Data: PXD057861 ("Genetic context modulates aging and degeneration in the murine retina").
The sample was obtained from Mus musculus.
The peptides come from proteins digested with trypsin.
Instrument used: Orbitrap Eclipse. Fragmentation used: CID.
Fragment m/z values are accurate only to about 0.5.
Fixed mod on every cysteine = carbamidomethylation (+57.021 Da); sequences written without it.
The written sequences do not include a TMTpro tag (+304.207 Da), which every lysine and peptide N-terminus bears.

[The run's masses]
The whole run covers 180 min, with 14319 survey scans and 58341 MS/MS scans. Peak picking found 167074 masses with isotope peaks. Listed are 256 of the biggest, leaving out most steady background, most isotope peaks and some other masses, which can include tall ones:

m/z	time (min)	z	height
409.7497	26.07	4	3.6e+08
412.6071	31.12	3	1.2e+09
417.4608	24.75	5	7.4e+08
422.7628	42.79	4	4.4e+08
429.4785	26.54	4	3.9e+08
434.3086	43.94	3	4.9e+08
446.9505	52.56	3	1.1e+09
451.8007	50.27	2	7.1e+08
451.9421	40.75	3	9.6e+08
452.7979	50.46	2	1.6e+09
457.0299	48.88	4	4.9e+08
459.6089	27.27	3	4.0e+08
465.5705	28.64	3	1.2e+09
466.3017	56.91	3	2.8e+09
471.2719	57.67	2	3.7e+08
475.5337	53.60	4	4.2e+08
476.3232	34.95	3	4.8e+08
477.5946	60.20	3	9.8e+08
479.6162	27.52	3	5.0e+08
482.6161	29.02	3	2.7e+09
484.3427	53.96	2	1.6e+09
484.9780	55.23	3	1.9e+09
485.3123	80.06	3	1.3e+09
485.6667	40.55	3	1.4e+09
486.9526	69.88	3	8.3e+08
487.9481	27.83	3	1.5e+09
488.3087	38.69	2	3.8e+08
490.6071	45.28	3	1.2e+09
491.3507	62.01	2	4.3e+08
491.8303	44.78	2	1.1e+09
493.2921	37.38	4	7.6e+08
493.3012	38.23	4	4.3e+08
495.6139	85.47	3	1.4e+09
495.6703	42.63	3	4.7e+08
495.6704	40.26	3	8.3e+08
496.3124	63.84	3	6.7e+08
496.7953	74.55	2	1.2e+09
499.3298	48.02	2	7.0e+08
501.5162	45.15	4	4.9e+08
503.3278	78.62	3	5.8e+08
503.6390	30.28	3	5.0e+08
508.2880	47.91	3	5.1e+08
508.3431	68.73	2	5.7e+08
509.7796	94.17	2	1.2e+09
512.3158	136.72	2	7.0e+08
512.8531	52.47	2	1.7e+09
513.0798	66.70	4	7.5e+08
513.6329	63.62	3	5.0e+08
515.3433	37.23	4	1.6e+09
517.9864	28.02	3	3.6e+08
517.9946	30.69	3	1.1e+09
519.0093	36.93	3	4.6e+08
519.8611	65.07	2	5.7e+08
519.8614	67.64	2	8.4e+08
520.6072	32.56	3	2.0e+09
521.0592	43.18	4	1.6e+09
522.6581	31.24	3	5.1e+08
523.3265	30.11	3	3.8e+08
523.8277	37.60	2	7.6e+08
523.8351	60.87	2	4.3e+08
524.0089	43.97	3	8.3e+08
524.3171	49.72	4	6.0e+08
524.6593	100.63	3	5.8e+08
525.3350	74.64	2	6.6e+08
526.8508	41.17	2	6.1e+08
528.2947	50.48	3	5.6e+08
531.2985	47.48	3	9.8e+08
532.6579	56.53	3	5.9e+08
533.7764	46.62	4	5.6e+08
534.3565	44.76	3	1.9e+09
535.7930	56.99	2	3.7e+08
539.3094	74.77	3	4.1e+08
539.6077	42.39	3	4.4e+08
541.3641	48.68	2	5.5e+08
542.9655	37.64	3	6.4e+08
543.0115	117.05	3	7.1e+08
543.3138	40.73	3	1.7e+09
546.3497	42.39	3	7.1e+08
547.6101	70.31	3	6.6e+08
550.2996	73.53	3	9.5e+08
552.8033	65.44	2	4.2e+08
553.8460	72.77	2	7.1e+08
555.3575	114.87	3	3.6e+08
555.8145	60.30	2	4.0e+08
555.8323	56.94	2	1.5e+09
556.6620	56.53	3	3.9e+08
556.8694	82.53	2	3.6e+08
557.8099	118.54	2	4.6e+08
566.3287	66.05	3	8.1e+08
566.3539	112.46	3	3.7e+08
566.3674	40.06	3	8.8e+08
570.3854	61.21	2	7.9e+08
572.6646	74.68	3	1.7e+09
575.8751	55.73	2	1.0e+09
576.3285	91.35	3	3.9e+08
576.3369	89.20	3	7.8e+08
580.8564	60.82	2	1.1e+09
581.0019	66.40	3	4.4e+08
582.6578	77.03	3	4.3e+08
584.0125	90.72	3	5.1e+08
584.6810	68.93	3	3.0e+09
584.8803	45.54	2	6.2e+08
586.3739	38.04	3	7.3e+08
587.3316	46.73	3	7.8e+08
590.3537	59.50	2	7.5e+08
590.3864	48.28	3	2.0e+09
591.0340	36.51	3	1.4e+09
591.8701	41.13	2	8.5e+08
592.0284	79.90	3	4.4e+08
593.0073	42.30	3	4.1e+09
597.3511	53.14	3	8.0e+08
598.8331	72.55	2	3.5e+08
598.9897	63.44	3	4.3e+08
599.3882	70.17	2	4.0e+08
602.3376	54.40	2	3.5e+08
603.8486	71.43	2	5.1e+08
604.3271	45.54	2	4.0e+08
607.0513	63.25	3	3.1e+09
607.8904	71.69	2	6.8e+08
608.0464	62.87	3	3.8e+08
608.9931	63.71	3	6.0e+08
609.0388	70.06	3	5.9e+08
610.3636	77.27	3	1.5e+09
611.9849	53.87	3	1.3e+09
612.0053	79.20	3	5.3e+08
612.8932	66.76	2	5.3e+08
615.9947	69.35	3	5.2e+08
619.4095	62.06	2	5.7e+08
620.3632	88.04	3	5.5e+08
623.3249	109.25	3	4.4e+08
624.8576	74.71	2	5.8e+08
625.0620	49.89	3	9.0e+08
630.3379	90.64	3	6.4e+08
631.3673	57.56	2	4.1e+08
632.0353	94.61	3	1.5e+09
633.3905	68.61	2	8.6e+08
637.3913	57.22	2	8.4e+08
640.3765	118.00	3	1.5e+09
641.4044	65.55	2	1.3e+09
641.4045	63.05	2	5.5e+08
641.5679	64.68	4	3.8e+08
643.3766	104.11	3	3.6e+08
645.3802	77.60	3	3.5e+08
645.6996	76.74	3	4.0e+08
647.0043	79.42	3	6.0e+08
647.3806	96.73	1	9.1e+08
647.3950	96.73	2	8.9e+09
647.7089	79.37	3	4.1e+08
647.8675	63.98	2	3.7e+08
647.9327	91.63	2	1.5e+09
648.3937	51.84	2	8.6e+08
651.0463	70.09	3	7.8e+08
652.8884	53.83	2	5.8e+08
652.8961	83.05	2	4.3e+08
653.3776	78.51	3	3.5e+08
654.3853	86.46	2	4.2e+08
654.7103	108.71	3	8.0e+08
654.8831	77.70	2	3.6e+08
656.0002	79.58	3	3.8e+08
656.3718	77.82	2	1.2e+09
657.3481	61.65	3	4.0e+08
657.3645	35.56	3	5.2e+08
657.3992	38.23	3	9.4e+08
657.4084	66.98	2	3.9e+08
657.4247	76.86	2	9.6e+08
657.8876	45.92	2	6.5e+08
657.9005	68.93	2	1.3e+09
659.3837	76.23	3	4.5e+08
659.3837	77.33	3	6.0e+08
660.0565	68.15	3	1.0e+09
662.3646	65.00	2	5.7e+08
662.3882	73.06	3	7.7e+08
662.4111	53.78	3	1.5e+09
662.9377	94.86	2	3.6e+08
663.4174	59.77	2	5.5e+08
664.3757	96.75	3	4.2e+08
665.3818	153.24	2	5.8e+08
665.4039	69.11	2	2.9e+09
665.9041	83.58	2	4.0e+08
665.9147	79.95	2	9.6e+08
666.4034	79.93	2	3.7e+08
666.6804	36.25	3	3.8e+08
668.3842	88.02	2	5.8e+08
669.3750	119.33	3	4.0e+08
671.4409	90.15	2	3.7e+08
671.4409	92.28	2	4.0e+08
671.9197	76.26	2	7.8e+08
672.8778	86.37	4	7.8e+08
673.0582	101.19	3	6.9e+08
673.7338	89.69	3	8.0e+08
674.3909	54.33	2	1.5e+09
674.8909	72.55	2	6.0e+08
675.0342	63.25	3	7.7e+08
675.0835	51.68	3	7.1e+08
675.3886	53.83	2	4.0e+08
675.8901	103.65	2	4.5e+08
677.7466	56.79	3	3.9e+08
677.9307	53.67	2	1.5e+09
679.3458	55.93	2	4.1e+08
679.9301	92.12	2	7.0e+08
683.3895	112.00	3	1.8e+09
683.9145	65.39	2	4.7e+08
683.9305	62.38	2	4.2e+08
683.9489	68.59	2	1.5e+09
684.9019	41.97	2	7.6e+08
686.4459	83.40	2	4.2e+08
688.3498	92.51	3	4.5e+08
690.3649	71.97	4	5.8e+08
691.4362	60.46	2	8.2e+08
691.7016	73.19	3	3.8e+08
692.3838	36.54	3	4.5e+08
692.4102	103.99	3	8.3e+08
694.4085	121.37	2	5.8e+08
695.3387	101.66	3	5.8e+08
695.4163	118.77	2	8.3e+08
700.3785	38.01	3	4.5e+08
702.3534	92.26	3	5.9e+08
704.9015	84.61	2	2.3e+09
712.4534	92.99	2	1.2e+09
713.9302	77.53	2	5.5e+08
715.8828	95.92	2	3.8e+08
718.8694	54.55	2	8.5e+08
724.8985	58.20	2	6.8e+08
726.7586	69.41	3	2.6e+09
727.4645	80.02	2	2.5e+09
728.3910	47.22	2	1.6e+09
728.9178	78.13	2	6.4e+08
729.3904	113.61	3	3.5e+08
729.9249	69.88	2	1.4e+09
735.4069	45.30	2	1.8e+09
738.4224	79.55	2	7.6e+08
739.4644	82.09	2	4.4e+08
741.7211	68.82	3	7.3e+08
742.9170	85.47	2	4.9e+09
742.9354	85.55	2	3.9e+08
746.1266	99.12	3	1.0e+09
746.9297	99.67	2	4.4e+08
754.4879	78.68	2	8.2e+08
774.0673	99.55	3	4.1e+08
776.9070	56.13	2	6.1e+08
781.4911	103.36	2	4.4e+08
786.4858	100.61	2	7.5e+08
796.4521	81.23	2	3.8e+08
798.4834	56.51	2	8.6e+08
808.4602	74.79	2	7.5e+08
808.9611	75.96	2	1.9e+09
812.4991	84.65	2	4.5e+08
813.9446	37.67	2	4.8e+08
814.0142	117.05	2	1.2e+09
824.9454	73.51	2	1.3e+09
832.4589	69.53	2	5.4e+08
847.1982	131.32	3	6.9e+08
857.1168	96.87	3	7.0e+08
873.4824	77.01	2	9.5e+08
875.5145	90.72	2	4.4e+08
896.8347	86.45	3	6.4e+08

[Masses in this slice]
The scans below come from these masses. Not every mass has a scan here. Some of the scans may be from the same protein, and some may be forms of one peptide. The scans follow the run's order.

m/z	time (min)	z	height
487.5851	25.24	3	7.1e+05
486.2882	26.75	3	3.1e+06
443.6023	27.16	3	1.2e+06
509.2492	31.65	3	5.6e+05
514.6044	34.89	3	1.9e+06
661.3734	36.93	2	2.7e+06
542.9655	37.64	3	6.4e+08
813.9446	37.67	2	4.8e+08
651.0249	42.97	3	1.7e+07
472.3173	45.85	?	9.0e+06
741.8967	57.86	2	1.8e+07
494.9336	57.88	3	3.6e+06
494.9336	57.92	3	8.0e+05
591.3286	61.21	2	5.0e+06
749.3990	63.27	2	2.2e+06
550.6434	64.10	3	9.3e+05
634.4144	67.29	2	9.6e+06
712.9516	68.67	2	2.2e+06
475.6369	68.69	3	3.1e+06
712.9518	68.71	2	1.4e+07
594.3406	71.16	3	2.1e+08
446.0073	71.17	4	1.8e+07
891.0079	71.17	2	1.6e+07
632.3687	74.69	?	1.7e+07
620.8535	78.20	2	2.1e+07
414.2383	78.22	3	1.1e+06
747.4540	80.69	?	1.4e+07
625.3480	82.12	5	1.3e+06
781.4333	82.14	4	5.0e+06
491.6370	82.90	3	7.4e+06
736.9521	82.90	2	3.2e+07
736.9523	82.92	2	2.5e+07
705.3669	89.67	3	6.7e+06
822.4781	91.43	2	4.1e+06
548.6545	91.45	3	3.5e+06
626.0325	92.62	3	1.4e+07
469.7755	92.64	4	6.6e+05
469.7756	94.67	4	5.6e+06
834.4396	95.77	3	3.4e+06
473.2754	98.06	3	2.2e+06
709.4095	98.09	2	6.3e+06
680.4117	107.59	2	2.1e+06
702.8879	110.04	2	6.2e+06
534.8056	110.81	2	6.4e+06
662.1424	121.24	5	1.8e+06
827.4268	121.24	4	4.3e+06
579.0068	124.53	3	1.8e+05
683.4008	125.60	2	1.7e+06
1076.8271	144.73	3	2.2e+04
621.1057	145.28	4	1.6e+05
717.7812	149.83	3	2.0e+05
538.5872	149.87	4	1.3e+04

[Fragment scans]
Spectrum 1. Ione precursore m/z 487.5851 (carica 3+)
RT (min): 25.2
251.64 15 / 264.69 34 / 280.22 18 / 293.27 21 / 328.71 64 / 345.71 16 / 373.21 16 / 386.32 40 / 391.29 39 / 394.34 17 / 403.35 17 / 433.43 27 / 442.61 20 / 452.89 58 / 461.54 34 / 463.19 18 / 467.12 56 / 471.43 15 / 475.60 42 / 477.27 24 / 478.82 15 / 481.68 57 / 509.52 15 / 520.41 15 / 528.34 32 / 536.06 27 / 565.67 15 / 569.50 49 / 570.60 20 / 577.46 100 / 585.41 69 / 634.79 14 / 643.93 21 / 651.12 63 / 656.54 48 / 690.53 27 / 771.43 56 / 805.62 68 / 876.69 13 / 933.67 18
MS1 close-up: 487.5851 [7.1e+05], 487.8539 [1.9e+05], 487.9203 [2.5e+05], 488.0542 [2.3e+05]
Peptide call: QSGLDAGHSER
Confidence in the match: 0.99
Alternative assignments: nothing close
From: Alpha-crystallin A chain (Cryaa, P24622)
Assignments: 391.29 y3 | 528.34 y4 | 585.41 y5 | 293.27 y5 2+ | 656.54 y6 | 328.71 y6 2+ | 771.43 y7 | 386.32 y7 2+ | 471.43 y9 2+ | 433.43 b1 | 520.41 b2 | 577.46 b3 | 690.53 b4 | 805.62 b5 | 403.35 b5 2+ | 876.69 b6 | 933.67 b7 | 467.12 b7 2+ | 536.06 b8 2+ | 643.93 b10 2+ | 373.21 y3-H2O | 394.34 b5-H2O 2+ | 481.68 prec-H2O 3+

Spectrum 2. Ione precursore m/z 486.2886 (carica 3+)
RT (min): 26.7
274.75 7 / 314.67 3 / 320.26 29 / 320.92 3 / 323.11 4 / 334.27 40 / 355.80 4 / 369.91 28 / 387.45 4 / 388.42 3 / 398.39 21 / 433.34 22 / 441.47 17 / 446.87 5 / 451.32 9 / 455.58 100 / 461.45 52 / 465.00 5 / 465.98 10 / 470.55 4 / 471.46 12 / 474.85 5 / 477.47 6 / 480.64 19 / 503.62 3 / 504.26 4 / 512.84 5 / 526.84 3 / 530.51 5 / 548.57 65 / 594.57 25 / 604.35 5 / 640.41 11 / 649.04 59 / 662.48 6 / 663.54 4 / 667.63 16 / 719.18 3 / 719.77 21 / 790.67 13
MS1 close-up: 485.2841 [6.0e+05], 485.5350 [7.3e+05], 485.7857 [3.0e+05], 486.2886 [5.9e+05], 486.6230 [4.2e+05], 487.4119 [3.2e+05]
Peptide call: QPHAGNPK
Confidence in the match: 0.99
Alternative assignments: nothing close
From: Alpha-crystallin A chain (Cryaa, P24622)
Assignments: 451.32 y1 | 548.57 y2 | 662.48 y3 | 719.77 y4 | 790.67 y5 | 667.63 b3 | 334.27 b3 2+ | 369.91 b4 2+ | 398.39 b5 2+ | 455.58 b6 2+ | 433.34 b1 or y1-H2O | 480.64 prec-H2O 3+

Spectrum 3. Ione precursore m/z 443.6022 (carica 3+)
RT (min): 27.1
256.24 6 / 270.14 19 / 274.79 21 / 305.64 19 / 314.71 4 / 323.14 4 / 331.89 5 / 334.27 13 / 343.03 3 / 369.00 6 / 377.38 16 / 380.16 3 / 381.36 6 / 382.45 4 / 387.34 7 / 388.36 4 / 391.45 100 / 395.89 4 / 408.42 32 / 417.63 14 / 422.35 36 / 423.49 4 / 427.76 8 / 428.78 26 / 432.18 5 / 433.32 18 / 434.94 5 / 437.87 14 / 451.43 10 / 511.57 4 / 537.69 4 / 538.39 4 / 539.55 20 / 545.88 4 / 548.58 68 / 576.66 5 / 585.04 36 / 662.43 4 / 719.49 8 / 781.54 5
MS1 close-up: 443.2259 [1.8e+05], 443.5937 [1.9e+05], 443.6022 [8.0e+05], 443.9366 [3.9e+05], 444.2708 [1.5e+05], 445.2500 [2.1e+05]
Relative to scan 2, the neutral mass is about 128.06 Da lighter. Shared peaks include that scan's y1, y2, y3 and y4. Moved by the same mass, divided by the ion's charge: scan 2's b3 to 539.55 (b2 here), b3 2+ to 270.14 (b2 2+ here), b4 2+ to 305.64 (b3 2+ here), b5 2+ to 334.27 (b4 2+ here), b6 2+ to 391.45 (b5 2+ here).
Peptide call: PHAGNPK
Confidence in the match: 0.98
Alternative assignments: nothing close
From: Alpha-crystallin A chain (Cryaa, P24622)
Assignments: 451.43 y1 | 548.58 y2 | 274.79 y2 2+ | 662.43 y3 | 331.89 y3 2+ | 719.49 y4 | 395.89 y5 2+ | 539.55 b2 | 270.14 b2 2+ | 305.64 b3 2+ | 334.27 b4 2+ | 781.54 b5 | 391.45 b5 2+ | 433.32 y1-H2O | 437.87 prec-H2O 3+

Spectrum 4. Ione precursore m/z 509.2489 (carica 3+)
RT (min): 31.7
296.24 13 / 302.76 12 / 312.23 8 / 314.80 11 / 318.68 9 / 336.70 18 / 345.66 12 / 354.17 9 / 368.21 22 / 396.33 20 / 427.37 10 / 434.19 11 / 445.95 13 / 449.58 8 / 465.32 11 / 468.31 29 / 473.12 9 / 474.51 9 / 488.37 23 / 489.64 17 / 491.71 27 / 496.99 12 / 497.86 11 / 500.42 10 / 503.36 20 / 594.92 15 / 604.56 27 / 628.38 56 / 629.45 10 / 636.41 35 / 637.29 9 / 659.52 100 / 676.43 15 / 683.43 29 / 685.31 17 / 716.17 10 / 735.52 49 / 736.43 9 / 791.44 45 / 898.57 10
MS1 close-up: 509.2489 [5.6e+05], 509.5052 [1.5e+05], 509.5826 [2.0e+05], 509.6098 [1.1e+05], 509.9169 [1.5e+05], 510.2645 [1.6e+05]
Peptide call: CGNVYCGVHR
Confidence in the match: 0.99
Alternative assignments: nothing close
From: AN1-type zinc finger protein 6 (Zfand6, Q9DCH6)
Assignments: 312.23 y2 | 468.31 y4 | 628.38 y5 | 314.80 y5 2+ | 791.44 y6 | 396.33 y6 2+ | 445.95 y7 2+ | 465.32 b1 | 636.41 b3 | 735.52 b4 | 898.57 b5 | 676.43 b9 2+ | 629.45 y5 iso1 | 637.29 b3 iso1 | 736.43 b4 iso1

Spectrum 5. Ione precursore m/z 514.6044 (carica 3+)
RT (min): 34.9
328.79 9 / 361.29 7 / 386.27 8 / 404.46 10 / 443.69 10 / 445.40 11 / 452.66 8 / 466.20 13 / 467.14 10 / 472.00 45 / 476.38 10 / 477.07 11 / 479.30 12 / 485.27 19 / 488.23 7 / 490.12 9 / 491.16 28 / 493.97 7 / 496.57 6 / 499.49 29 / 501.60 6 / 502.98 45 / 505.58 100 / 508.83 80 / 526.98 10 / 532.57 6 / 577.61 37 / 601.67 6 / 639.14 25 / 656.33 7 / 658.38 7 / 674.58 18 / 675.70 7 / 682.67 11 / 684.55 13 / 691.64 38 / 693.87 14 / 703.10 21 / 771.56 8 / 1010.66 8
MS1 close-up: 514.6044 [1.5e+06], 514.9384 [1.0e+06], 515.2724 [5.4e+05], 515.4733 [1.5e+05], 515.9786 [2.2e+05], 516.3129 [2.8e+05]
Compared with scan 1, the neutral mass is about 81.06 Da heavier. Shared peaks include scan 1's y6, y6 2+ and y7 2+. Moved by the same mass, divided by the ion's charge: that scan's b3 to 658.38 (b4 here), b4 to 771.56 (b5 here), b5 2+ to 443.69 (b6 2+ here), b10 2+ to 684.55 (b11 2+ here).
Peptide call: VQS[-18.0106]GLDAGHSER
Confidence in the match: 0.80
Alternative assignments: VQSGLD[-18.0106]AGHSER [0.05]
From: Alpha-crystallin A chain (Cryaa, P24622)
Assignments, taking the likeliest candidate: 656.33 y6 | 328.79 y6 2+ | 386.27 y7 2+ | 1010.66 y10 | 505.58 y10 2+ | 404.46 b1 | 532.57 b2 | 658.38 b4 | 771.56 b5 | 443.69 b6 2+ | 479.30 b7 2+ | 684.55 b11 2+ | 508.83 prec-H2O 3+

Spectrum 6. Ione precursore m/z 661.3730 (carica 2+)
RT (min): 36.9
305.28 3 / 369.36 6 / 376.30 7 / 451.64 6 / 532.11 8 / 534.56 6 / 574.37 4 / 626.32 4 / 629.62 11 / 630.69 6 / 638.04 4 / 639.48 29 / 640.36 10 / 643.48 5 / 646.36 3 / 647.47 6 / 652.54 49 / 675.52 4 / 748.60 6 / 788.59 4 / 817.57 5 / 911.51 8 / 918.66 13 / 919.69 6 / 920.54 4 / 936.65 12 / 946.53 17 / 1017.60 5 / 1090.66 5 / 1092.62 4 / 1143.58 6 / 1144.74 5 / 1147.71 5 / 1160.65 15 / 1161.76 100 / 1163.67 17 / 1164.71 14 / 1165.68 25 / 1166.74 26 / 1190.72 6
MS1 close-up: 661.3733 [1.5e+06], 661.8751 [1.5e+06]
Peptide call: AGTITSTPNR
Confidence in the match: 0.99
Alternative assignments: nothing close
From: Protein phosphatase 1H (Ppm1h, Q3UYC0)
Assignments: 574.37 y5 | 675.52 y6 | 788.59 y7 | 946.53 y9 | 376.30 b1 | 647.47 b4 | 748.60 b5 | 936.65 b7 | 1147.71 b9 | 369.36 y3-NH3 | 629.62 b4-H2O | 817.57 b6-H2O | 918.66 b7-H2O | 652.54 prec-H2O 2+ | 630.69 b4-H2O iso1 | 919.69 b7-H2O iso1

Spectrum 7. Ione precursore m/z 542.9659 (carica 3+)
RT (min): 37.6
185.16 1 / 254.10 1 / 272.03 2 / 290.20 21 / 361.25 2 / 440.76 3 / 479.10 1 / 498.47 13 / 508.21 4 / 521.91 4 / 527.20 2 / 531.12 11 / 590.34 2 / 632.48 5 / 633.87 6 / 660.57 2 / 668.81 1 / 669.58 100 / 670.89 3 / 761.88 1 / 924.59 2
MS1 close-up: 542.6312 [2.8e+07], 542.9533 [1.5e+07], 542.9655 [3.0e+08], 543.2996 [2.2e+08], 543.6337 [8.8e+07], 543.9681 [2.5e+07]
Peptide call: EEKPSSAPSS
Confidence in the match: 0.98
Alternative assignments: nothing close
From: Alpha-crystallin A chain (Cryaa, P24622)
Assignments: 290.20 y3 | 361.25 y4 | 632.48 y7 | 498.47 b3 2+ | 633.87 b6 2+ | 669.58 b7 2+

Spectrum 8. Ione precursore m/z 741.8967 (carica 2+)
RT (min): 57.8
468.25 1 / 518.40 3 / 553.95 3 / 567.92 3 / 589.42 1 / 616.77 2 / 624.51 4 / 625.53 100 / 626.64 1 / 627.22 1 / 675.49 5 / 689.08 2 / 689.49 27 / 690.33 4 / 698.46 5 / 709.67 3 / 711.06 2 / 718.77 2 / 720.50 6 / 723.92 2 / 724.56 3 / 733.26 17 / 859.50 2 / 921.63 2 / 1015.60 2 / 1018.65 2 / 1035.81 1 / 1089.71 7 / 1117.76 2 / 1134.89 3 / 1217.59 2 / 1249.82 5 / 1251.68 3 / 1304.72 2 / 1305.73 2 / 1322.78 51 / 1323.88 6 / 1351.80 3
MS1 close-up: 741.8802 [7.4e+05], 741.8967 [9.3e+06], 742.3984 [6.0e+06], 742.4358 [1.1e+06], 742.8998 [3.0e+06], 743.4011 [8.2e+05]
Peptide call: YRLPSNVDQS
Confidence in the match: 0.99
Alternative assignments: nothing close
From: Alpha-crystallin A chain (Cryaa, P24622)
Assignments: 1015.60 y9 | 624.51 b2 | 921.63 b5 | 1134.89 b7 | 1249.82 b8 | 625.53 b8 2+ | 689.49 b9 2+ | 720.50 b3-NH3 | 1018.65 b6-NH3 | 709.67 a3 | 733.26 prec-H2O 2+

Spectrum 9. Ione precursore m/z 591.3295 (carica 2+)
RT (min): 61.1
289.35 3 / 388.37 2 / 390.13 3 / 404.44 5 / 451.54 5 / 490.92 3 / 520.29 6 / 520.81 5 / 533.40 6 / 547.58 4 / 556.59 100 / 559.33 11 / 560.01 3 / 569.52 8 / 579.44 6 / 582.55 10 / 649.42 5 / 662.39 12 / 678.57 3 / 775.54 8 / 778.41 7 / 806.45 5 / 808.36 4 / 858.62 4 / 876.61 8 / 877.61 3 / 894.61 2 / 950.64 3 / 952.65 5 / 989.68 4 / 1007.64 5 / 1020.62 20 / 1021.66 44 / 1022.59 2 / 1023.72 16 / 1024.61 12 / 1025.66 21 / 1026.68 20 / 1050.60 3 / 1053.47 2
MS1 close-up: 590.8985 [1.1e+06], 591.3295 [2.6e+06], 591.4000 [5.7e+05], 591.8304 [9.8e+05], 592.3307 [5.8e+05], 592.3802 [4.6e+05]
Peptide call: VEEITMR
Confidence in the match: 0.99
Alternative assignments: nothing close
From: Double-strand-break repair protein rad21 homolog (Rad21, Q61550)
Assignments: 520.29 y4 | 649.42 y5 | 778.41 y6 | 404.44 b1 | 533.40 b2 | 662.39 b3 | 775.54 b4 | 876.61 b5 | 1007.64 b6 | 858.62 b5-H2O | 989.68 b6-H2O | 582.55 prec-H2O 2+ | 877.61 b5 iso1

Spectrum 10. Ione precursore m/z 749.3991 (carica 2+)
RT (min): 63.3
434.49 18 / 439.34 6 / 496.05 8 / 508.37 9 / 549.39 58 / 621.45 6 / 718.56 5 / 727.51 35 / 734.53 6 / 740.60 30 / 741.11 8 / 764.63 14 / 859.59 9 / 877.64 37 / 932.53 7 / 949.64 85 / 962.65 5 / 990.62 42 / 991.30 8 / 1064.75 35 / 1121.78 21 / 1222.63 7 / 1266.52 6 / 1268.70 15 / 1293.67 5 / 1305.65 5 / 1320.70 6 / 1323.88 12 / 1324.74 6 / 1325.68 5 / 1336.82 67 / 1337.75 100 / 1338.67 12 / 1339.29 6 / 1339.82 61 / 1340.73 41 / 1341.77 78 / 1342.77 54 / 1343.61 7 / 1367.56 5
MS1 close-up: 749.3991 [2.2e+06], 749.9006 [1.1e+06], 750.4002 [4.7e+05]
Peptide call: EDNTLIMTTR
Confidence in the match: 0.99
Alternative assignments: nothing close
From: BBSome complex member BBS1 (Bbs1, Q3V3N7)
Assignments: 508.37 y4 | 621.45 y5 | 734.53 y6 | 949.64 y8 | 1064.75 y9 | 434.49 b1 | 549.39 b2 | 764.63 b4 | 877.64 b5 | 990.62 b6 | 1121.78 b7 | 1323.88 b9 | 859.59 b5-H2O | 962.65 a6 | 740.60 prec-H2O 2+ | 1324.74 b9 iso1

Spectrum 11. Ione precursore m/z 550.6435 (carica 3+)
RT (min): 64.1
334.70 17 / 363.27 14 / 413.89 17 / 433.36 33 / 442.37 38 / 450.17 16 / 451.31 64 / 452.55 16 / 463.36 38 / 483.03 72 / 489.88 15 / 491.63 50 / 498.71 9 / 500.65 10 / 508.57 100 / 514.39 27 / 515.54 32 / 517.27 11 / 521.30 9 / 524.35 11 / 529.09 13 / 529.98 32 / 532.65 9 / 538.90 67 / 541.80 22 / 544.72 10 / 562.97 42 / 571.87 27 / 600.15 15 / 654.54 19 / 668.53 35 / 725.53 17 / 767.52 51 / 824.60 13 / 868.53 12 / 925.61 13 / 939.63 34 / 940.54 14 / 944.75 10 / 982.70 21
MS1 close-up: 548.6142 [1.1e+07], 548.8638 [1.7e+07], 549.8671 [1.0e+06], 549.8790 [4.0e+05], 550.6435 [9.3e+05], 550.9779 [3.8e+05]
Peptide call: SVYLGTGCGK
Confidence in the match: 0.99
Alternative assignments: nothing close
From: CDKN2A-interacting protein (Cdkn2aip, Q8BI72)
Assignments: 451.31 y1 | 508.57 y2 | 668.53 y3 | 725.53 y4 | 413.89 y5 2+ | 442.37 y6 2+ | 654.54 b3 | 767.52 b4 | 824.60 b5 | 925.61 b6 | 982.70 b7 | 483.03 b7-H2O 2+ | 562.97 b8-H2O 2+ | 433.36 y1-H2O or y6-H2O 2+ | 463.36 b6 2+ or a2 | 491.63 b2 or b7 2+

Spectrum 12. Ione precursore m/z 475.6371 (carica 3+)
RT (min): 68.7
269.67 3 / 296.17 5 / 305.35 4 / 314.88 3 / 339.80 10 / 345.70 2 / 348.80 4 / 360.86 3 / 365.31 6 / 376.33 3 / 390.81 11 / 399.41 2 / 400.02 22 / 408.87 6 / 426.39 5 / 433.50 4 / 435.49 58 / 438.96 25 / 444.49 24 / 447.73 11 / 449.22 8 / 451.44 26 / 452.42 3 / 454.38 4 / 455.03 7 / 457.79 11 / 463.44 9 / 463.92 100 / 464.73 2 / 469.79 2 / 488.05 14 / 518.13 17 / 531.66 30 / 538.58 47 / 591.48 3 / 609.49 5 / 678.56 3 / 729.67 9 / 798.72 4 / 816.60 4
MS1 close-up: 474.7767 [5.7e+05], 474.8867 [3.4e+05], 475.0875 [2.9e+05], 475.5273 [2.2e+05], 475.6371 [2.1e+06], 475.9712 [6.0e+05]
Peptide call: IIPTSASK
Confidence in the match: 0.99
Alternative assignments: nothing close
From: Vesicle-associated membrane protein-associated protein B (Vapb, Q9QY76)
Assignments: 451.44 y1 | 538.58 y2 | 609.49 y3 | 305.35 y3 2+ | 348.80 y4 2+ | 399.41 y5 2+ | 447.73 y6 2+ | 531.66 b2 | 729.67 b4 | 816.60 b5 | 408.87 b5 2+ | 444.49 b6 2+ | 488.05 b7 2+ | 433.50 y1-H2O | 591.48 y3-H2O | 339.80 y4-H2O 2+ | 438.96 y6-H2O 2+ | 435.49 b6-H2O 2+ | 452.42 y1 iso1

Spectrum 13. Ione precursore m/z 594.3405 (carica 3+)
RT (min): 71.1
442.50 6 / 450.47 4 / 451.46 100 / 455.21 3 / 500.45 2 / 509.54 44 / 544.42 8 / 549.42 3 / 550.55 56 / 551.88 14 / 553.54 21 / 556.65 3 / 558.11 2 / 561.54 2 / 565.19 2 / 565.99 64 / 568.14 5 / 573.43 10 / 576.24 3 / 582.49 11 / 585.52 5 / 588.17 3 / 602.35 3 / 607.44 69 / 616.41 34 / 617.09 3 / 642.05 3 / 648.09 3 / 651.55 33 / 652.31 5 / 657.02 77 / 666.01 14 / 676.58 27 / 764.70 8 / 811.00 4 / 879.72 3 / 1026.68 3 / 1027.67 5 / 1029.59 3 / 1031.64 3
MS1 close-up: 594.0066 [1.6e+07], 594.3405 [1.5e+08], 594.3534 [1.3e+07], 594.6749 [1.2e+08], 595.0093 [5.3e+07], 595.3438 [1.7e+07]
Peptide call: HFSPEDLTVK
Confidence in the match: 0.99
Alternative assignments: nothing close
From: Alpha-crystallin A chain (Cryaa, P24622)
Assignments: 451.46 y1 | 550.55 y2 | 651.55 y3 | 764.70 y4 | 879.72 y5 | 553.54 y7 2+ | 442.50 b1 | 676.58 b3 | 509.54 b6 2+ | 565.99 b7 2+ | 616.41 b8 2+ | 666.01 b9 2+ | 607.44 b8-H2O 2+ | 657.02 b9-H2O 2+ | 561.54 a2

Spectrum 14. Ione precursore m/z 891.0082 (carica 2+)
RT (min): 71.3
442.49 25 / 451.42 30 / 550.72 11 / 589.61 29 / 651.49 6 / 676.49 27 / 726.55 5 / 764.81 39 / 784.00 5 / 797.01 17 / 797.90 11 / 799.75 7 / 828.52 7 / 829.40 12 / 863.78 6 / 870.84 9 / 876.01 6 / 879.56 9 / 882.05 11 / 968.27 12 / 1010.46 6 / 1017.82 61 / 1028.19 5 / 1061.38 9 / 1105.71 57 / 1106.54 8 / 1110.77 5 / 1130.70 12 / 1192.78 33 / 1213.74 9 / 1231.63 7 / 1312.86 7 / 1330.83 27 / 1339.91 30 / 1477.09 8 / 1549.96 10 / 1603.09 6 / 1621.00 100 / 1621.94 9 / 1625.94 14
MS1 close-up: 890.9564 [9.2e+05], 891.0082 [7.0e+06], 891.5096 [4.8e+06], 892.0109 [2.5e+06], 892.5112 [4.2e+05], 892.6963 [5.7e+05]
The same neutral mass as scan 13, at another charge and at about the same time. Recurring here: that scan's b1, b3, y1, y2, y3, y4 and y5.
Peptide call: HFSPEDLTVK
Confidence in the match: 0.99
Alternative assignments: nothing close
From: Alpha-crystallin A chain (Cryaa, P24622)
Assignments: 451.42 y1 | 550.72 y2 | 651.49 y3 | 764.81 y4 | 879.56 y5 | 1105.71 y7 | 1192.78 y8 | 1339.91 y9 | 442.49 b1 | 589.61 b2 | 676.49 b3 | 1017.82 b6 | 1130.70 b7 | 1231.63 b8 | 1330.83 b9 | 1213.74 b8-H2O | 1312.86 b9-H2O | 882.05 prec-H2O 2+ | 1106.54 y7 iso1

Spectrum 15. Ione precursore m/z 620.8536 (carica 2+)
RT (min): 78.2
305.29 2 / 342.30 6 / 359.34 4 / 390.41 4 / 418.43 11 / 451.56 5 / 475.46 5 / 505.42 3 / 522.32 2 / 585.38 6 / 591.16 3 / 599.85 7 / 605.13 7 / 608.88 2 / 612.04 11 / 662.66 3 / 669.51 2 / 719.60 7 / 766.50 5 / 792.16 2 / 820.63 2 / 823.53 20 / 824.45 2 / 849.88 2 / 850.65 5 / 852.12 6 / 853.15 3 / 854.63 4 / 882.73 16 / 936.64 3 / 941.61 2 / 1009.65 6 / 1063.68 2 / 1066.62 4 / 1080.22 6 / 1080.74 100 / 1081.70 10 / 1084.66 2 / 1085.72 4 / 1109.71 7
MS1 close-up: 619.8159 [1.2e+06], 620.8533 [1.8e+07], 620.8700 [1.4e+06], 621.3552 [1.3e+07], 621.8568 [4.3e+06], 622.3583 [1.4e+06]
Peptide call: LGPFYPSR
Confidence in the match: 0.99
Alternative assignments: nothing close
From: Alpha-crystallin A chain (Cryaa, P24622)
Assignments: 359.34 y3 | 766.50 y6 | 823.53 y7 | 418.43 b1 | 475.46 b2 | 719.60 b4 | 882.73 b5 | 1066.62 b7 | 342.30 y3-NH3 | 505.42 y4-NH3 | 390.41 a1 | 854.63 a5 | 612.04 prec-H2O 2+ | 824.45 y7 iso1

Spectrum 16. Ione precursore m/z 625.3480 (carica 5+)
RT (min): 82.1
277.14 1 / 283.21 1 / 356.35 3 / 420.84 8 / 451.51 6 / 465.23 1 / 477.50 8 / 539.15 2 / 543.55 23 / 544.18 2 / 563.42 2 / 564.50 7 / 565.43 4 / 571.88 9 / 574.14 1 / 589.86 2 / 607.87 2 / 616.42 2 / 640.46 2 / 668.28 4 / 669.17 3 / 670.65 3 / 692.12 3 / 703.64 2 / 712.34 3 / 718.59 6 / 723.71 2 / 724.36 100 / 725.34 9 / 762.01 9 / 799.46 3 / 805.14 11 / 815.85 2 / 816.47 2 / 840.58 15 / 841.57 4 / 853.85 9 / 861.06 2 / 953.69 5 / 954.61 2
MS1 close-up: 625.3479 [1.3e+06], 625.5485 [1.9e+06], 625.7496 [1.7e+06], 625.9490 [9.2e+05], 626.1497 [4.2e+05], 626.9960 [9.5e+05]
Peptide call: CVFELPAENAKPHDVEINK
Confidence in the match: 0.99
Alternative assignments: nothing close
From: Vesicle-associated membrane protein-associated protein B (Vapb, Q9QY76)
Assignments: 451.51 y1 | 724.36 y14 3+ | 762.01 y15 3+ | 805.14 y16 3+ | 564.50 b2 | 840.58 b4 | 953.69 b5 | 853.85 b17 3+ | 841.57 b4 iso1 | 954.61 b5 iso1

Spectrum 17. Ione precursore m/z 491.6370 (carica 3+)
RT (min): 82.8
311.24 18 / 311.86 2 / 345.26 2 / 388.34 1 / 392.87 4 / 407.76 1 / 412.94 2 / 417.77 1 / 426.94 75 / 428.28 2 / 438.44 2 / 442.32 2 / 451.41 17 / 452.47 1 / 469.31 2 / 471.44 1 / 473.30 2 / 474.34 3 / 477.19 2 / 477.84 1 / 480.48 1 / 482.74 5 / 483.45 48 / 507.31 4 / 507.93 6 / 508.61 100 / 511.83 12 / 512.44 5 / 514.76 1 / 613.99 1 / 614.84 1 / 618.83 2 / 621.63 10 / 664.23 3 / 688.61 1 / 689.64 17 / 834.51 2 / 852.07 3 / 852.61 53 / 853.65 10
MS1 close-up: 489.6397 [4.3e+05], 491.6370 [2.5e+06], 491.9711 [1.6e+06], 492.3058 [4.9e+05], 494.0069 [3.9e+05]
Peptide call: IAEAYLGK
Confidence in the match: 0.99
Alternative assignments: nothing close
From: Heat shock cognate 71 kDa protein (Hspa8, P63017)
Assignments: 451.41 y1 | 508.61 y2 | 621.63 y3 | 311.24 y3 2+ | 392.87 y4 2+ | 689.64 b4 | 345.26 b4 2+ | 852.61 b5 | 426.94 b5 2+ | 483.45 b6 2+ | 511.83 b7 2+ | 834.51 b5-H2O | 474.34 b6-H2O 2+ | 452.47 y1 iso1 | 853.65 b5 iso1

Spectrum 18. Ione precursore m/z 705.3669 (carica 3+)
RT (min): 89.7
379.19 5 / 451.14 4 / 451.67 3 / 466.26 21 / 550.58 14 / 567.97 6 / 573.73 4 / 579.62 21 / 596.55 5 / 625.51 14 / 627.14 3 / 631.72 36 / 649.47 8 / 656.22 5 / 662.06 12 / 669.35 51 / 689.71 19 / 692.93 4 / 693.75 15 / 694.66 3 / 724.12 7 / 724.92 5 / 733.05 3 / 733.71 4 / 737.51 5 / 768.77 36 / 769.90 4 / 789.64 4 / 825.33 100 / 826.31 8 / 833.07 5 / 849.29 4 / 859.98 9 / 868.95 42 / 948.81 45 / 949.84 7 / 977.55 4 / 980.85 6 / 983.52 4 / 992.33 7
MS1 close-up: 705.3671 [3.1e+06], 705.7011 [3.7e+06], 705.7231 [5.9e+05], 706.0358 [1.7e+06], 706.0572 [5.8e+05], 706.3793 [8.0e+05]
Peptide call: YRLPSNVDQSALSCSL
Confidence in the match: 0.99
Alternative assignments: nothing close
From: Alpha-crystallin A chain (Cryaa, P24622)
Assignments: 379.19 y3 | 466.26 y4 | 579.62 y5 | 567.97 b7 2+ | 625.51 b8 2+ | 689.71 b9 2+ | 733.05 b10 2+ | 768.77 b11 2+ | 825.33 b12 2+ | 868.95 b13 2+ | 948.81 b14 2+ | 992.33 b15 2+ | 596.55 a2

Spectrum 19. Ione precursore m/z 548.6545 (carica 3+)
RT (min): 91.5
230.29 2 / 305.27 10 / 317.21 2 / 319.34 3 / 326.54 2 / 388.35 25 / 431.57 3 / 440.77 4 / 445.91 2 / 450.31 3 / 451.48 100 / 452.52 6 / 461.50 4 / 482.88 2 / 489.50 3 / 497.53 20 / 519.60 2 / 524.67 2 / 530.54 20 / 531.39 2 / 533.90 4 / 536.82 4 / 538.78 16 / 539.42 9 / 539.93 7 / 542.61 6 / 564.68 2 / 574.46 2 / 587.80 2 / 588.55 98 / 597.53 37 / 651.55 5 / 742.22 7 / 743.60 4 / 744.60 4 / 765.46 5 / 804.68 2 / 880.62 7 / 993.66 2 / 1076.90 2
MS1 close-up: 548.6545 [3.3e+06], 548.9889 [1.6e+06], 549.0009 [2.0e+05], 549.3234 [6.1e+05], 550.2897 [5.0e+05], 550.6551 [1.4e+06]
Against scan 13, this peptide measures about 137.06 Da lighter. The peaks in common include scan 13's y1 and y3. Shifted by that mass, divided by the ion's charge: that scan's b3 to 539.42 (b2 here), b7 2+ to 497.53 (b6 2+ here).
Peptide call: FSPEDLTVK
Confidence in the match: 0.98
Alternative assignments: nothing close
From: Alpha-crystallin A chain (Cryaa, P24622)
Assignments: 451.48 y1 | 651.55 y3 | 539.42 b2 | 765.46 b4 | 880.62 b5 | 993.66 b6 | 497.53 b6 2+ | 538.78 b7-H2O 2+ | 588.55 b8-H2O 2+

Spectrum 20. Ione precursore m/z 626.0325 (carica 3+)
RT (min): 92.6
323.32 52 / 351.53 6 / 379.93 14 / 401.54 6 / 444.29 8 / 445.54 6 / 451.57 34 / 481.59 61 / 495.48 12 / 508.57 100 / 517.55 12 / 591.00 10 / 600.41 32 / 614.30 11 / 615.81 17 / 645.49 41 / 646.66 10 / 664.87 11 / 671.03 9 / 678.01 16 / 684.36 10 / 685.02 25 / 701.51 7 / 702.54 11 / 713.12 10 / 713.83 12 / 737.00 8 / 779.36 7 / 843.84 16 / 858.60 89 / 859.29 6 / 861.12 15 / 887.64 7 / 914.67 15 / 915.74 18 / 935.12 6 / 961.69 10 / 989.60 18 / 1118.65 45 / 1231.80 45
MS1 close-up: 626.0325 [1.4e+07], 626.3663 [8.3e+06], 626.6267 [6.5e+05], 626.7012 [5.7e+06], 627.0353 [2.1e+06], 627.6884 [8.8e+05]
Peptide call: VLED[-18.0106]FVEIHGK
Confidence in the match: 0.85
Alternative assignments: nothing close
From: Alpha-crystallin A chain (Cryaa, P24622)
Assignments: 451.57 y1 | 508.57 y2 | 645.49 y3 | 323.32 y3 2+ | 379.93 y4 2+ | 887.64 y5 | 444.29 y5 2+ | 615.81 y8 2+ | 737.00 y10 2+ | 517.55 b2 | 989.60 b6 | 495.48 b6 2+ | 1118.65 b7 | 1231.80 b8 | 685.02 b9 2+ | 713.83 b10 2+

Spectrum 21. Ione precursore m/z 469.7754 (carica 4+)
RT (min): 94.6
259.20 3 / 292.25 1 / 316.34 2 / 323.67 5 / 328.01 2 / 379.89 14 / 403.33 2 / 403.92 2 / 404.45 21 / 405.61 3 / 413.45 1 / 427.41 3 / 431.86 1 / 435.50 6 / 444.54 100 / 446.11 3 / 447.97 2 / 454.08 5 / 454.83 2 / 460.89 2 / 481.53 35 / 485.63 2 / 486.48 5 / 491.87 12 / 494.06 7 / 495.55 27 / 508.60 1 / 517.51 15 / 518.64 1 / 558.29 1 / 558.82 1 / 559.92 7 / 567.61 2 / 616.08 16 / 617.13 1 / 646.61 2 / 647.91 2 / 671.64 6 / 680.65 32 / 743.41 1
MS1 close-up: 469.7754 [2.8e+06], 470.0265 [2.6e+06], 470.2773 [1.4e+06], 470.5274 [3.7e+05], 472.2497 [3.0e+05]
Same neutral mass as scan 20, in a different charge state, but 2 min later. Shared peaks include scan 20's b2, b6 2+, y4 2+, y5 2+ and y8 2+.
Peptide call: VLED[-18.0106]FVEIHGK
Confidence in the match: 0.75
Alternative assignments: VLE[-18.0106]DFVEIHGK [0.10]; VLEDFVE[-18.0106]IHGK [0.05]
From: Alpha-crystallin A chain (Cryaa, P24622)
Assignments, taking the likeliest candidate: 379.89 y4 2+ | 444.54 y5 2+ | 494.06 y6 2+ | 567.61 y7 2+ | 616.08 y8 2+ | 680.65 y9 2+ | 491.87 y10 3+ | 404.45 b1 | 517.51 b2 | 646.61 b3 | 446.11 b5 2+ | 495.55 b6 2+ | 559.92 b7 2+ | 435.50 y5-H2O 2+ | 671.64 y9-H2O 2+ | 405.61 b1 iso1 | 518.64 b2 iso1

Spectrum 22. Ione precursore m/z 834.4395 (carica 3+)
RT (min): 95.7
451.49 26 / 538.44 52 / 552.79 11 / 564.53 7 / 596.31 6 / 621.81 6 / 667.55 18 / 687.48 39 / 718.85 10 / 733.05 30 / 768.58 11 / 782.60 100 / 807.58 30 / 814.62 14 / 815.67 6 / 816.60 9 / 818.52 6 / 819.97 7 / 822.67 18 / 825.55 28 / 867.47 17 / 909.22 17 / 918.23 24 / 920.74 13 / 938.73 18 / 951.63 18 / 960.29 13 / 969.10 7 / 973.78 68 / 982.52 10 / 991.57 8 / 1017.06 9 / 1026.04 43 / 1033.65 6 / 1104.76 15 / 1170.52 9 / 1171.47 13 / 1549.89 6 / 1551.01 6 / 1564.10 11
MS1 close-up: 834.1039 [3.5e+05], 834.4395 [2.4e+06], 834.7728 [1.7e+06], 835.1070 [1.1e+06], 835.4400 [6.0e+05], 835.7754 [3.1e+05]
Peptide call: NLADEDAASCLVLGTESK
Confidence in the match: 0.99
Alternative assignments: nothing close
From: BBSome complex member BBS1 (Bbs1, Q3V3N7)
Assignments: 451.49 y1 | 538.44 y2 | 667.55 y3 | 768.58 y4 | 825.55 y5 | 938.73 y6 | 1033.65 b7 | 1104.76 b8 | 596.31 b9 2+ | 733.05 b11 2+ | 782.60 b12 2+ | 867.47 b14 2+ | 918.23 b15 2+ | 982.52 b16 2+ | 1026.04 b17 2+ | 807.58 y5-H2O | 920.74 y6-H2O | 909.22 b15-H2O 2+ | 973.78 b16-H2O 2+ | 1017.06 b17-H2O 2+

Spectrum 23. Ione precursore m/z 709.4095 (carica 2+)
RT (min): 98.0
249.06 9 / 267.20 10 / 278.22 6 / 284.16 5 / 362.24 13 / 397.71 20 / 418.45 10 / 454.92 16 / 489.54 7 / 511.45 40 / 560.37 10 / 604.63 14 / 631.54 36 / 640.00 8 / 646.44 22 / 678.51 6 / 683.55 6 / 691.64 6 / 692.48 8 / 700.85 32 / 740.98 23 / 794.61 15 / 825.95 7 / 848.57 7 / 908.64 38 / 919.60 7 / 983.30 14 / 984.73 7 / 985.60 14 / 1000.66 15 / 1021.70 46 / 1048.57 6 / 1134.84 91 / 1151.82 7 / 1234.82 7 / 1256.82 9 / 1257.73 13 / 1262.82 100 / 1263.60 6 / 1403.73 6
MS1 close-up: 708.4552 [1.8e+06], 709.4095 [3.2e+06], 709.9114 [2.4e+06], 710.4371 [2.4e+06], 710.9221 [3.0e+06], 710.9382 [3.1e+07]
Peptide call: LAAAYNLLQH
Confidence in the match: 0.99
Alternative assignments: nothing close
From: ATP-dependent 6-phosphofructokinase, liver type (Pfkl, P12382)
Assignments: 284.16 y2 | 1000.66 y9 | 418.45 b1 | 489.54 b2 | 560.37 b3 | 631.54 b4 | 794.61 b5 | 908.64 b6 | 1021.70 b7 | 1134.84 b8 | 1262.82 b9 | 267.20 y2-NH3 | 1234.82 a9 | 700.85 prec-H2O 2+

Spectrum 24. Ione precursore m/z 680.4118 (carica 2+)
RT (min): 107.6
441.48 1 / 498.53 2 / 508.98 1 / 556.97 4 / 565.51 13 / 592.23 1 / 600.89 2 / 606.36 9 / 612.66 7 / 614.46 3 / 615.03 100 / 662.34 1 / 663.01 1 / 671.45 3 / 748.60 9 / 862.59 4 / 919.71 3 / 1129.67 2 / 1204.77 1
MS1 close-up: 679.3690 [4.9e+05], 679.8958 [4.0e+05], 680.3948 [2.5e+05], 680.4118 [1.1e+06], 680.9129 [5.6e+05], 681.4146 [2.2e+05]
Peptide call: TVSGVNGPLVI
Confidence in the match: 0.90
Alternative assignments: nothing close
From: V-type proton ATPase subunit B, brain isoform (Atp6v1b2, P62814)
Assignments: 441.48 y4 | 612.66 y6 | 748.60 b5 | 862.59 b6 | 919.71 b7 | 1129.67 b9 | 671.45 prec-H2O 2+

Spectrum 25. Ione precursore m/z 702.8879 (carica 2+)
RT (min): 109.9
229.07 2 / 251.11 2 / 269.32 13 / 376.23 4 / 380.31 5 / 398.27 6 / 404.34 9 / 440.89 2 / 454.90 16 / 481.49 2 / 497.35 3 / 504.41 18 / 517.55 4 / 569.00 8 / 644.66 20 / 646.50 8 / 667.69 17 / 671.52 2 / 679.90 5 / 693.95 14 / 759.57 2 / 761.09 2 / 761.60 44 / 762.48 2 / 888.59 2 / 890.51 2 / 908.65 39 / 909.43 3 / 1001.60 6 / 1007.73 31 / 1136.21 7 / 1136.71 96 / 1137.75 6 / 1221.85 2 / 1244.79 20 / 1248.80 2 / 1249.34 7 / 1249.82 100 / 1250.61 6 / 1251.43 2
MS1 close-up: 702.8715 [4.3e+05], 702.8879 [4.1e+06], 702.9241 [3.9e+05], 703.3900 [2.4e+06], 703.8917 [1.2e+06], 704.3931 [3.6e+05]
Peptide call: VLEDFVEIH
Confidence in the match: 0.99
Alternative assignments: nothing close
From: Alpha-crystallin A chain (Cryaa, P24622)
Assignments: 269.32 y2 | 398.27 y3 | 497.35 y4 | 1001.60 y8 | 404.34 b1 | 517.55 b2 | 646.50 b3 | 761.60 b4 | 908.65 b5 | 1007.73 b6 | 1136.71 b7 | 1249.82 b8 | 890.51 b5-H2O | 1221.85 a8 | 693.95 prec-H2O 2+ | 762.48 b4 iso1 | 1137.75 b7 iso1

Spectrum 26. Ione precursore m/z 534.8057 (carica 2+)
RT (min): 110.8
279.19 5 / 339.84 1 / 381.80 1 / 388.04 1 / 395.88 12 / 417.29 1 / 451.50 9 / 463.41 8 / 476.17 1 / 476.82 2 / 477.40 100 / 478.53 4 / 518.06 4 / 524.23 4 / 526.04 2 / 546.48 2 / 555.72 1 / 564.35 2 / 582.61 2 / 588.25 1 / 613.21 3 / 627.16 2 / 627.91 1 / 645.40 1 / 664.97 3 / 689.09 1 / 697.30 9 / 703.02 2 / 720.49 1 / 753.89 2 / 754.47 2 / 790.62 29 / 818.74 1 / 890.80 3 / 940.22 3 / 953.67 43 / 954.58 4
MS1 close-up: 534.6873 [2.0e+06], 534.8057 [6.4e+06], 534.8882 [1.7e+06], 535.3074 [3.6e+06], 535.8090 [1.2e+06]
Peptide call: ALGPFYP
Confidence in the match: 0.85
Alternative assignments: nothing close
From: Alpha-crystallin A chain (Cryaa, P24622)
Assignments: 279.19 y2 | 546.48 b3 | 790.62 b5 | 953.67 b6 | 954.58 b6 iso1

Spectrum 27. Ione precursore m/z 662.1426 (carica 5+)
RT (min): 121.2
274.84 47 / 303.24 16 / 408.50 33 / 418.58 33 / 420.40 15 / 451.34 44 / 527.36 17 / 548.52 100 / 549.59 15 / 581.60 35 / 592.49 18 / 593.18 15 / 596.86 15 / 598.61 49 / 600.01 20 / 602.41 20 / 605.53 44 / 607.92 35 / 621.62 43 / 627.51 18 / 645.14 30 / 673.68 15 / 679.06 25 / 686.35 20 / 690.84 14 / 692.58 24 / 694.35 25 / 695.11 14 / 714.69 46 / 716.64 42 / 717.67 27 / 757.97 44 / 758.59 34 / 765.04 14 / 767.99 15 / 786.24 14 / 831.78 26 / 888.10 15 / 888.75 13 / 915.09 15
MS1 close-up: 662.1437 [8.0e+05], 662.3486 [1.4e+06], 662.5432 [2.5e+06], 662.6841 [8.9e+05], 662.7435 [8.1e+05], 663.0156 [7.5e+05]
Peptide call: LPSNVDQSALSCSLSADGM[+15.9949]LTFSGPK
Confidence in the match: 0.90
Alternative assignments: nothing close
From: Alpha-crystallin A chain (Cryaa, P24622)
Assignments: 451.34 y1 | 548.52 y2 | 274.84 y2 2+ | 605.53 y3 | 692.58 y4 | 420.40 y5 2+ | 418.58 b1 | 602.41 b3 | 716.64 b4 | 549.59 y2 iso1

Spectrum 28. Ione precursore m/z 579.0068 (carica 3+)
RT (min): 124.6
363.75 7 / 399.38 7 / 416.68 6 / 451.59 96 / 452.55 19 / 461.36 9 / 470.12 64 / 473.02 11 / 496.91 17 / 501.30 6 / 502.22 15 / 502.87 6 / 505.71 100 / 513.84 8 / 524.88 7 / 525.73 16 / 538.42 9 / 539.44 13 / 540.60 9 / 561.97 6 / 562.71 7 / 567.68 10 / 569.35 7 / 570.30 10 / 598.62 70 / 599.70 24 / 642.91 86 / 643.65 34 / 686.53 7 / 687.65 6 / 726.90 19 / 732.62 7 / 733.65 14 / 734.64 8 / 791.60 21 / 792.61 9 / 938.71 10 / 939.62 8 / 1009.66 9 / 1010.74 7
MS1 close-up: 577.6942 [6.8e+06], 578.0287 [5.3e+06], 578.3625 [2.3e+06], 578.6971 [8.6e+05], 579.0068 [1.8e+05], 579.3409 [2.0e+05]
Peptide call: FPELFAQFK
Confidence in the match: 0.99
Alternative assignments: nothing close
From: Paired amphipathic helix protein Sin3b (Sin3b, Q62141)
Assignments: 451.59 y1 | 598.62 y2 | 726.90 y3 | 399.38 y4 2+ | 473.02 y5 2+ | 791.60 b4 | 938.71 b5 | 470.12 b5 2+ | 1009.66 b6 | 505.71 b6 2+ | 599.70 y2 iso1 | 792.61 b4 iso1 | 1010.74 b6 iso1

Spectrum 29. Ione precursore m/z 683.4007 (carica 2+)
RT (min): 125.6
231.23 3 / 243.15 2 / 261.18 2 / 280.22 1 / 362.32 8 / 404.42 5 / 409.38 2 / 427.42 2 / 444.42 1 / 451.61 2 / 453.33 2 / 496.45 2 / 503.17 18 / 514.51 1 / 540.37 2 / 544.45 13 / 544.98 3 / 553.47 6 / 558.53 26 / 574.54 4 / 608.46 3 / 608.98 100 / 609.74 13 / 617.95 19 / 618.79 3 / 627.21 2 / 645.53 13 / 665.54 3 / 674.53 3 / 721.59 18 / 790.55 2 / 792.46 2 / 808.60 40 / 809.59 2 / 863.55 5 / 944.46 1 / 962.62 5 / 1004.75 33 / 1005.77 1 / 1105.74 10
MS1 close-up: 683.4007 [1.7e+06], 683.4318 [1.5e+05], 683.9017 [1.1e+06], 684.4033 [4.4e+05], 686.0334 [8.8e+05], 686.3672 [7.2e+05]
Peptide call: VVAFSPVTEL
Confidence in the match: 0.99
Alternative assignments: nothing close
From: ATP-dependent 6-phosphofructokinase, liver type (Pfkl, P12382)
Assignments: 362.32 y3 | 558.53 y5 | 645.53 y6 | 792.46 y7 | 863.55 y8 | 962.62 y9 | 404.42 b1 | 574.54 b3 | 721.59 b4 | 808.60 b5 | 1004.75 b7 | 1105.74 b8 | 790.55 b5-H2O | 674.53 prec-H2O 2+ | 809.59 b5 iso1 | 1005.77 b7 iso1

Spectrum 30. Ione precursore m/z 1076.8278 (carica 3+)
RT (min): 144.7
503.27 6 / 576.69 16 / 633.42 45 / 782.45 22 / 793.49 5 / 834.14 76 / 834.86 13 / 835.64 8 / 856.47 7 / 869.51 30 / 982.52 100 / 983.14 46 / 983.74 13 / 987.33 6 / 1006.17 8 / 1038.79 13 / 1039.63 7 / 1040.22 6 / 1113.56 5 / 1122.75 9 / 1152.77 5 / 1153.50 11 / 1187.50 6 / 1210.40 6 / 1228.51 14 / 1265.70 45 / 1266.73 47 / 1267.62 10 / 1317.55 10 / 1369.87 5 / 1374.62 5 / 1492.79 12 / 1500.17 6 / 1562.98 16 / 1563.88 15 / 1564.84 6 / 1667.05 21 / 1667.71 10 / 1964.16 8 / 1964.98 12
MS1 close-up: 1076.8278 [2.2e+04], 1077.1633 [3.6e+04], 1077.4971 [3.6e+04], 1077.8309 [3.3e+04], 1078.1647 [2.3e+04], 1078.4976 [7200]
Peptide call: ASGADWLFIPEAPPEDGWENFMCER
Confidence in the match: 0.90
Alternative assignments: nothing close
From: ATP-dependent 6-phosphofructokinase, liver type (Pfkl, P12382)
Assignments: 856.47 y6 | 1228.51 y9 | 1667.05 y13 | 834.14 y13 2+ | 869.51 y14 2+ | 1964.16 y16 | 982.52 y16 2+ | 1038.79 y17 2+ | 1152.77 b8 | 1265.70 b9 | 633.42 b9 2+ | 1562.98 b12 | 1122.75 b18 2+ | 1187.50 b19 2+ | 1317.55 b21 2+ | 1153.50 y8-H2O | 1113.56 b18-H2O 2+ | 1563.88 b12 iso1 | 1964.98 y16 iso1

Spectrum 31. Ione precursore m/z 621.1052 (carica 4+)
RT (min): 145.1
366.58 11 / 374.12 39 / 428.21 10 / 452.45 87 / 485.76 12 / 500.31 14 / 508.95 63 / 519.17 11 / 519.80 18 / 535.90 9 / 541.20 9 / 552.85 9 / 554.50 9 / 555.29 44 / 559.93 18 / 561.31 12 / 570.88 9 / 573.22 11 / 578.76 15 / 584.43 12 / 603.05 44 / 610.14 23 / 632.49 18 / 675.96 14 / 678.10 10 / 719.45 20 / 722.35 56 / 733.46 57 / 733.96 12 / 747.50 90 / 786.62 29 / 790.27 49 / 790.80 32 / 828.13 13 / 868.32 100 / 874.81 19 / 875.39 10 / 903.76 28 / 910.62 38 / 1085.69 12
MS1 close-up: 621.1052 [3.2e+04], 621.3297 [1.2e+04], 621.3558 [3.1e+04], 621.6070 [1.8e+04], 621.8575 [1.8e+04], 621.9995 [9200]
Peptide call: TLLTGLLDLQAQYPQFISR
Confidence in the match: 0.99
Alternative assignments: nothing close
From: 4-aminobutyrate aminotransferase, mitochondrial (Abat, P61922)
Assignments: 747.50 y6 | 910.62 y7 | 555.29 y9 2+ | 675.96 y11 2+ | 790.27 y13 2+ | 875.39 y15 2+ | 632.49 b3 | 903.76 b6 | 722.35 b11 2+ | 786.62 b12 2+ | 868.32 b13 2+ | 678.10 b10-H2O 2+ | 733.46 y12 2+ or b4

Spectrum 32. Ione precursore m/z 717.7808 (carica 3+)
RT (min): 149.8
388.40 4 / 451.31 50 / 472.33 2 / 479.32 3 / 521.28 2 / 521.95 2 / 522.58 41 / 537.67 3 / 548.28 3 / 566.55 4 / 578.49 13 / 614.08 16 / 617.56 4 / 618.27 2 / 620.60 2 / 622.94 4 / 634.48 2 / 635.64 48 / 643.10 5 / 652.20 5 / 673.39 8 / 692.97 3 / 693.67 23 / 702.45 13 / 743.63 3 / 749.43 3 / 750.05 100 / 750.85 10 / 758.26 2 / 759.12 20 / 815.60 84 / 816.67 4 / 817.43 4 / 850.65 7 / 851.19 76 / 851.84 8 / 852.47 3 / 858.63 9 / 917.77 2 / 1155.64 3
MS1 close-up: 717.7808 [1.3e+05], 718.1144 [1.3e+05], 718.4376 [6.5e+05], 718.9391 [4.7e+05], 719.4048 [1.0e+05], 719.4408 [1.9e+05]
Peptide call: LLVLDPEAFTILAK
Confidence in the match: 0.90
Alternative assignments: nothing close
From: BBSome complex member BBS1 (Bbs1, Q3V3N7)
Assignments: 451.31 y1 | 522.58 y2 | 635.64 y3 | 743.63 b4 | 858.63 b5 | 1155.64 b8 | 578.49 b8 2+ | 652.20 b9 2+ | 702.45 b10 2+ | 759.12 b11 2+ | 815.60 b12 2+ | 851.19 b13 2+ | 617.56 y3-H2O | 643.10 b9-H2O 2+ | 693.67 b10-H2O 2+ | 750.05 b11-H2O 2+

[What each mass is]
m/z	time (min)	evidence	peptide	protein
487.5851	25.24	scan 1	QSGLDAGHSER	Cryaa
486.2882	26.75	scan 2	QPHAGNPK	Cryaa
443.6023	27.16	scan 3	PHAGNPK	Cryaa
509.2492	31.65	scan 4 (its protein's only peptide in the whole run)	CGNVYCGVHR	Zfand6 (rests on one peptide)
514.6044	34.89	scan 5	VQS[-18.0106]GLDAGHSER (site uncertain)	Cryaa
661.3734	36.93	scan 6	AGTITSTPNR	Ppm1h
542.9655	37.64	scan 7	EEKPSSAPSS	Cryaa
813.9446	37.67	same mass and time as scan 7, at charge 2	EEKPSSAPSS	Cryaa
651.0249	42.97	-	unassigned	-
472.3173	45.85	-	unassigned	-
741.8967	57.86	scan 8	YRLPSNVDQS	Cryaa
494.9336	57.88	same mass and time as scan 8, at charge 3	YRLPSNVDQS	Cryaa
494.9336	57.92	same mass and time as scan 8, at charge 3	YRLPSNVDQS	Cryaa
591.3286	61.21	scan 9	VEEITMR	Rad21
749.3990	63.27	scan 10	EDNTLIMTTR	Bbs1
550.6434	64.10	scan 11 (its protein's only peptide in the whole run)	SVYLGTGCGK	Cdkn2aip (rests on one peptide)
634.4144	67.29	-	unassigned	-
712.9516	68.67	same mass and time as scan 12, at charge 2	IIPTSASK	Vapb
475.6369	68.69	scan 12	IIPTSASK	Vapb
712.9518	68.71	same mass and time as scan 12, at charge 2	IIPTSASK	Vapb
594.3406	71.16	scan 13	HFSPEDLTVK	Cryaa
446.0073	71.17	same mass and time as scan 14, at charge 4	HFSPEDLTVK	Cryaa
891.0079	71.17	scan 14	HFSPEDLTVK	Cryaa
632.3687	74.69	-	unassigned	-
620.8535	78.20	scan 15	LGPFYPSR	Cryaa
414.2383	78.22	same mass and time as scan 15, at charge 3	LGPFYPSR	Cryaa
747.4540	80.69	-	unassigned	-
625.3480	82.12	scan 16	CVFELPAENAKPHDVEINK	Vapb
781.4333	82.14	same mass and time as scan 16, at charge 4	CVFELPAENAKPHDVEINK	Vapb
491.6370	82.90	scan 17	IAEAYLGK	Hspa8
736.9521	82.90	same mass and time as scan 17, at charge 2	IAEAYLGK	Hspa8
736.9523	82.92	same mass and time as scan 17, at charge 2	IAEAYLGK	Hspa8
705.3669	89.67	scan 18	YRLPSNVDQSALSCSL	Cryaa
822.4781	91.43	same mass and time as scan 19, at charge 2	FSPEDLTVK	Cryaa
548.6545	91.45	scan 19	FSPEDLTVK	Cryaa
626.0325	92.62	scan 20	VLED[-18.0106]FVEIHGK	Cryaa
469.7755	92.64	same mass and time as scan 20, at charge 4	VLED[-18.0106]FVEIHGK	Cryaa
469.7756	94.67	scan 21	VLED[-18.0106]FVEIHGK (site uncertain)	Cryaa
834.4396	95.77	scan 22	NLADEDAASCLVLGTESK	Bbs1
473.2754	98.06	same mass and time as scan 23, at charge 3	LAAAYNLLQH	Pfkl
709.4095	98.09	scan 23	LAAAYNLLQH	Pfkl
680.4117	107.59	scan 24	TVSGVNGPLVI	Atp6v1b2
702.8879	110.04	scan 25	VLEDFVEIH	Cryaa
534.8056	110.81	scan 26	ALGPFYP	Cryaa
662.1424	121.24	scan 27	LPSNVDQSALSCSLSADGM[+15.9949]LTFSGPK	Cryaa
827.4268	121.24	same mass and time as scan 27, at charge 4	LPSNVDQSALSCSLSADGM[+15.9949]LTFSGPK	Cryaa
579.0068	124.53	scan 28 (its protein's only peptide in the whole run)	FPELFAQFK	Sin3b (rests on one peptide)
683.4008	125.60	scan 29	VVAFSPVTEL	Pfkl
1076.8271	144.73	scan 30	ASGADWLFIPEAPPEDGWENFMCER	Pfkl
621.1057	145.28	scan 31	TLLTGLLDLQAQYPQFISR	Abat
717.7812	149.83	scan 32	LLVLDPEAFTILAK	Bbs1
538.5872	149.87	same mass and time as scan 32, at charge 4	LLVLDPEAFTILAK	Bbs1

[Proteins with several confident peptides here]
- Scans 1, 2, 3, 5, 7, 8, 13, 14, 15, 18, 19, 20, 21, 25, 26 and 27: 14 peptides of Alpha-crystallin A chain (Cryaa, P24622). These scans cover residues 13-21, 74-81, 102-122, 141-180 and 187-196 of its 196 residues.
- Scans 10, 22 and 32: 3 peptides of BBSome complex member BBS1 (Bbs1, Q3V3N7). These scans cover residues 209-226, 228-241 and 384-393 of its 593 residues.
- Scans 12 and 16: 2 peptides of Vesicle-associated membrane protein-associated protein B (Vapb, Q9QY76). These scans cover residues 121-147 of its 243 residues.
- Scans 23, 29 and 30: 3 peptides of ATP-dependent 6-phosphofructokinase, liver type (Pfkl, P12382). These scans cover residues 99-108, 222-246 and 716-725 of its 780 residues.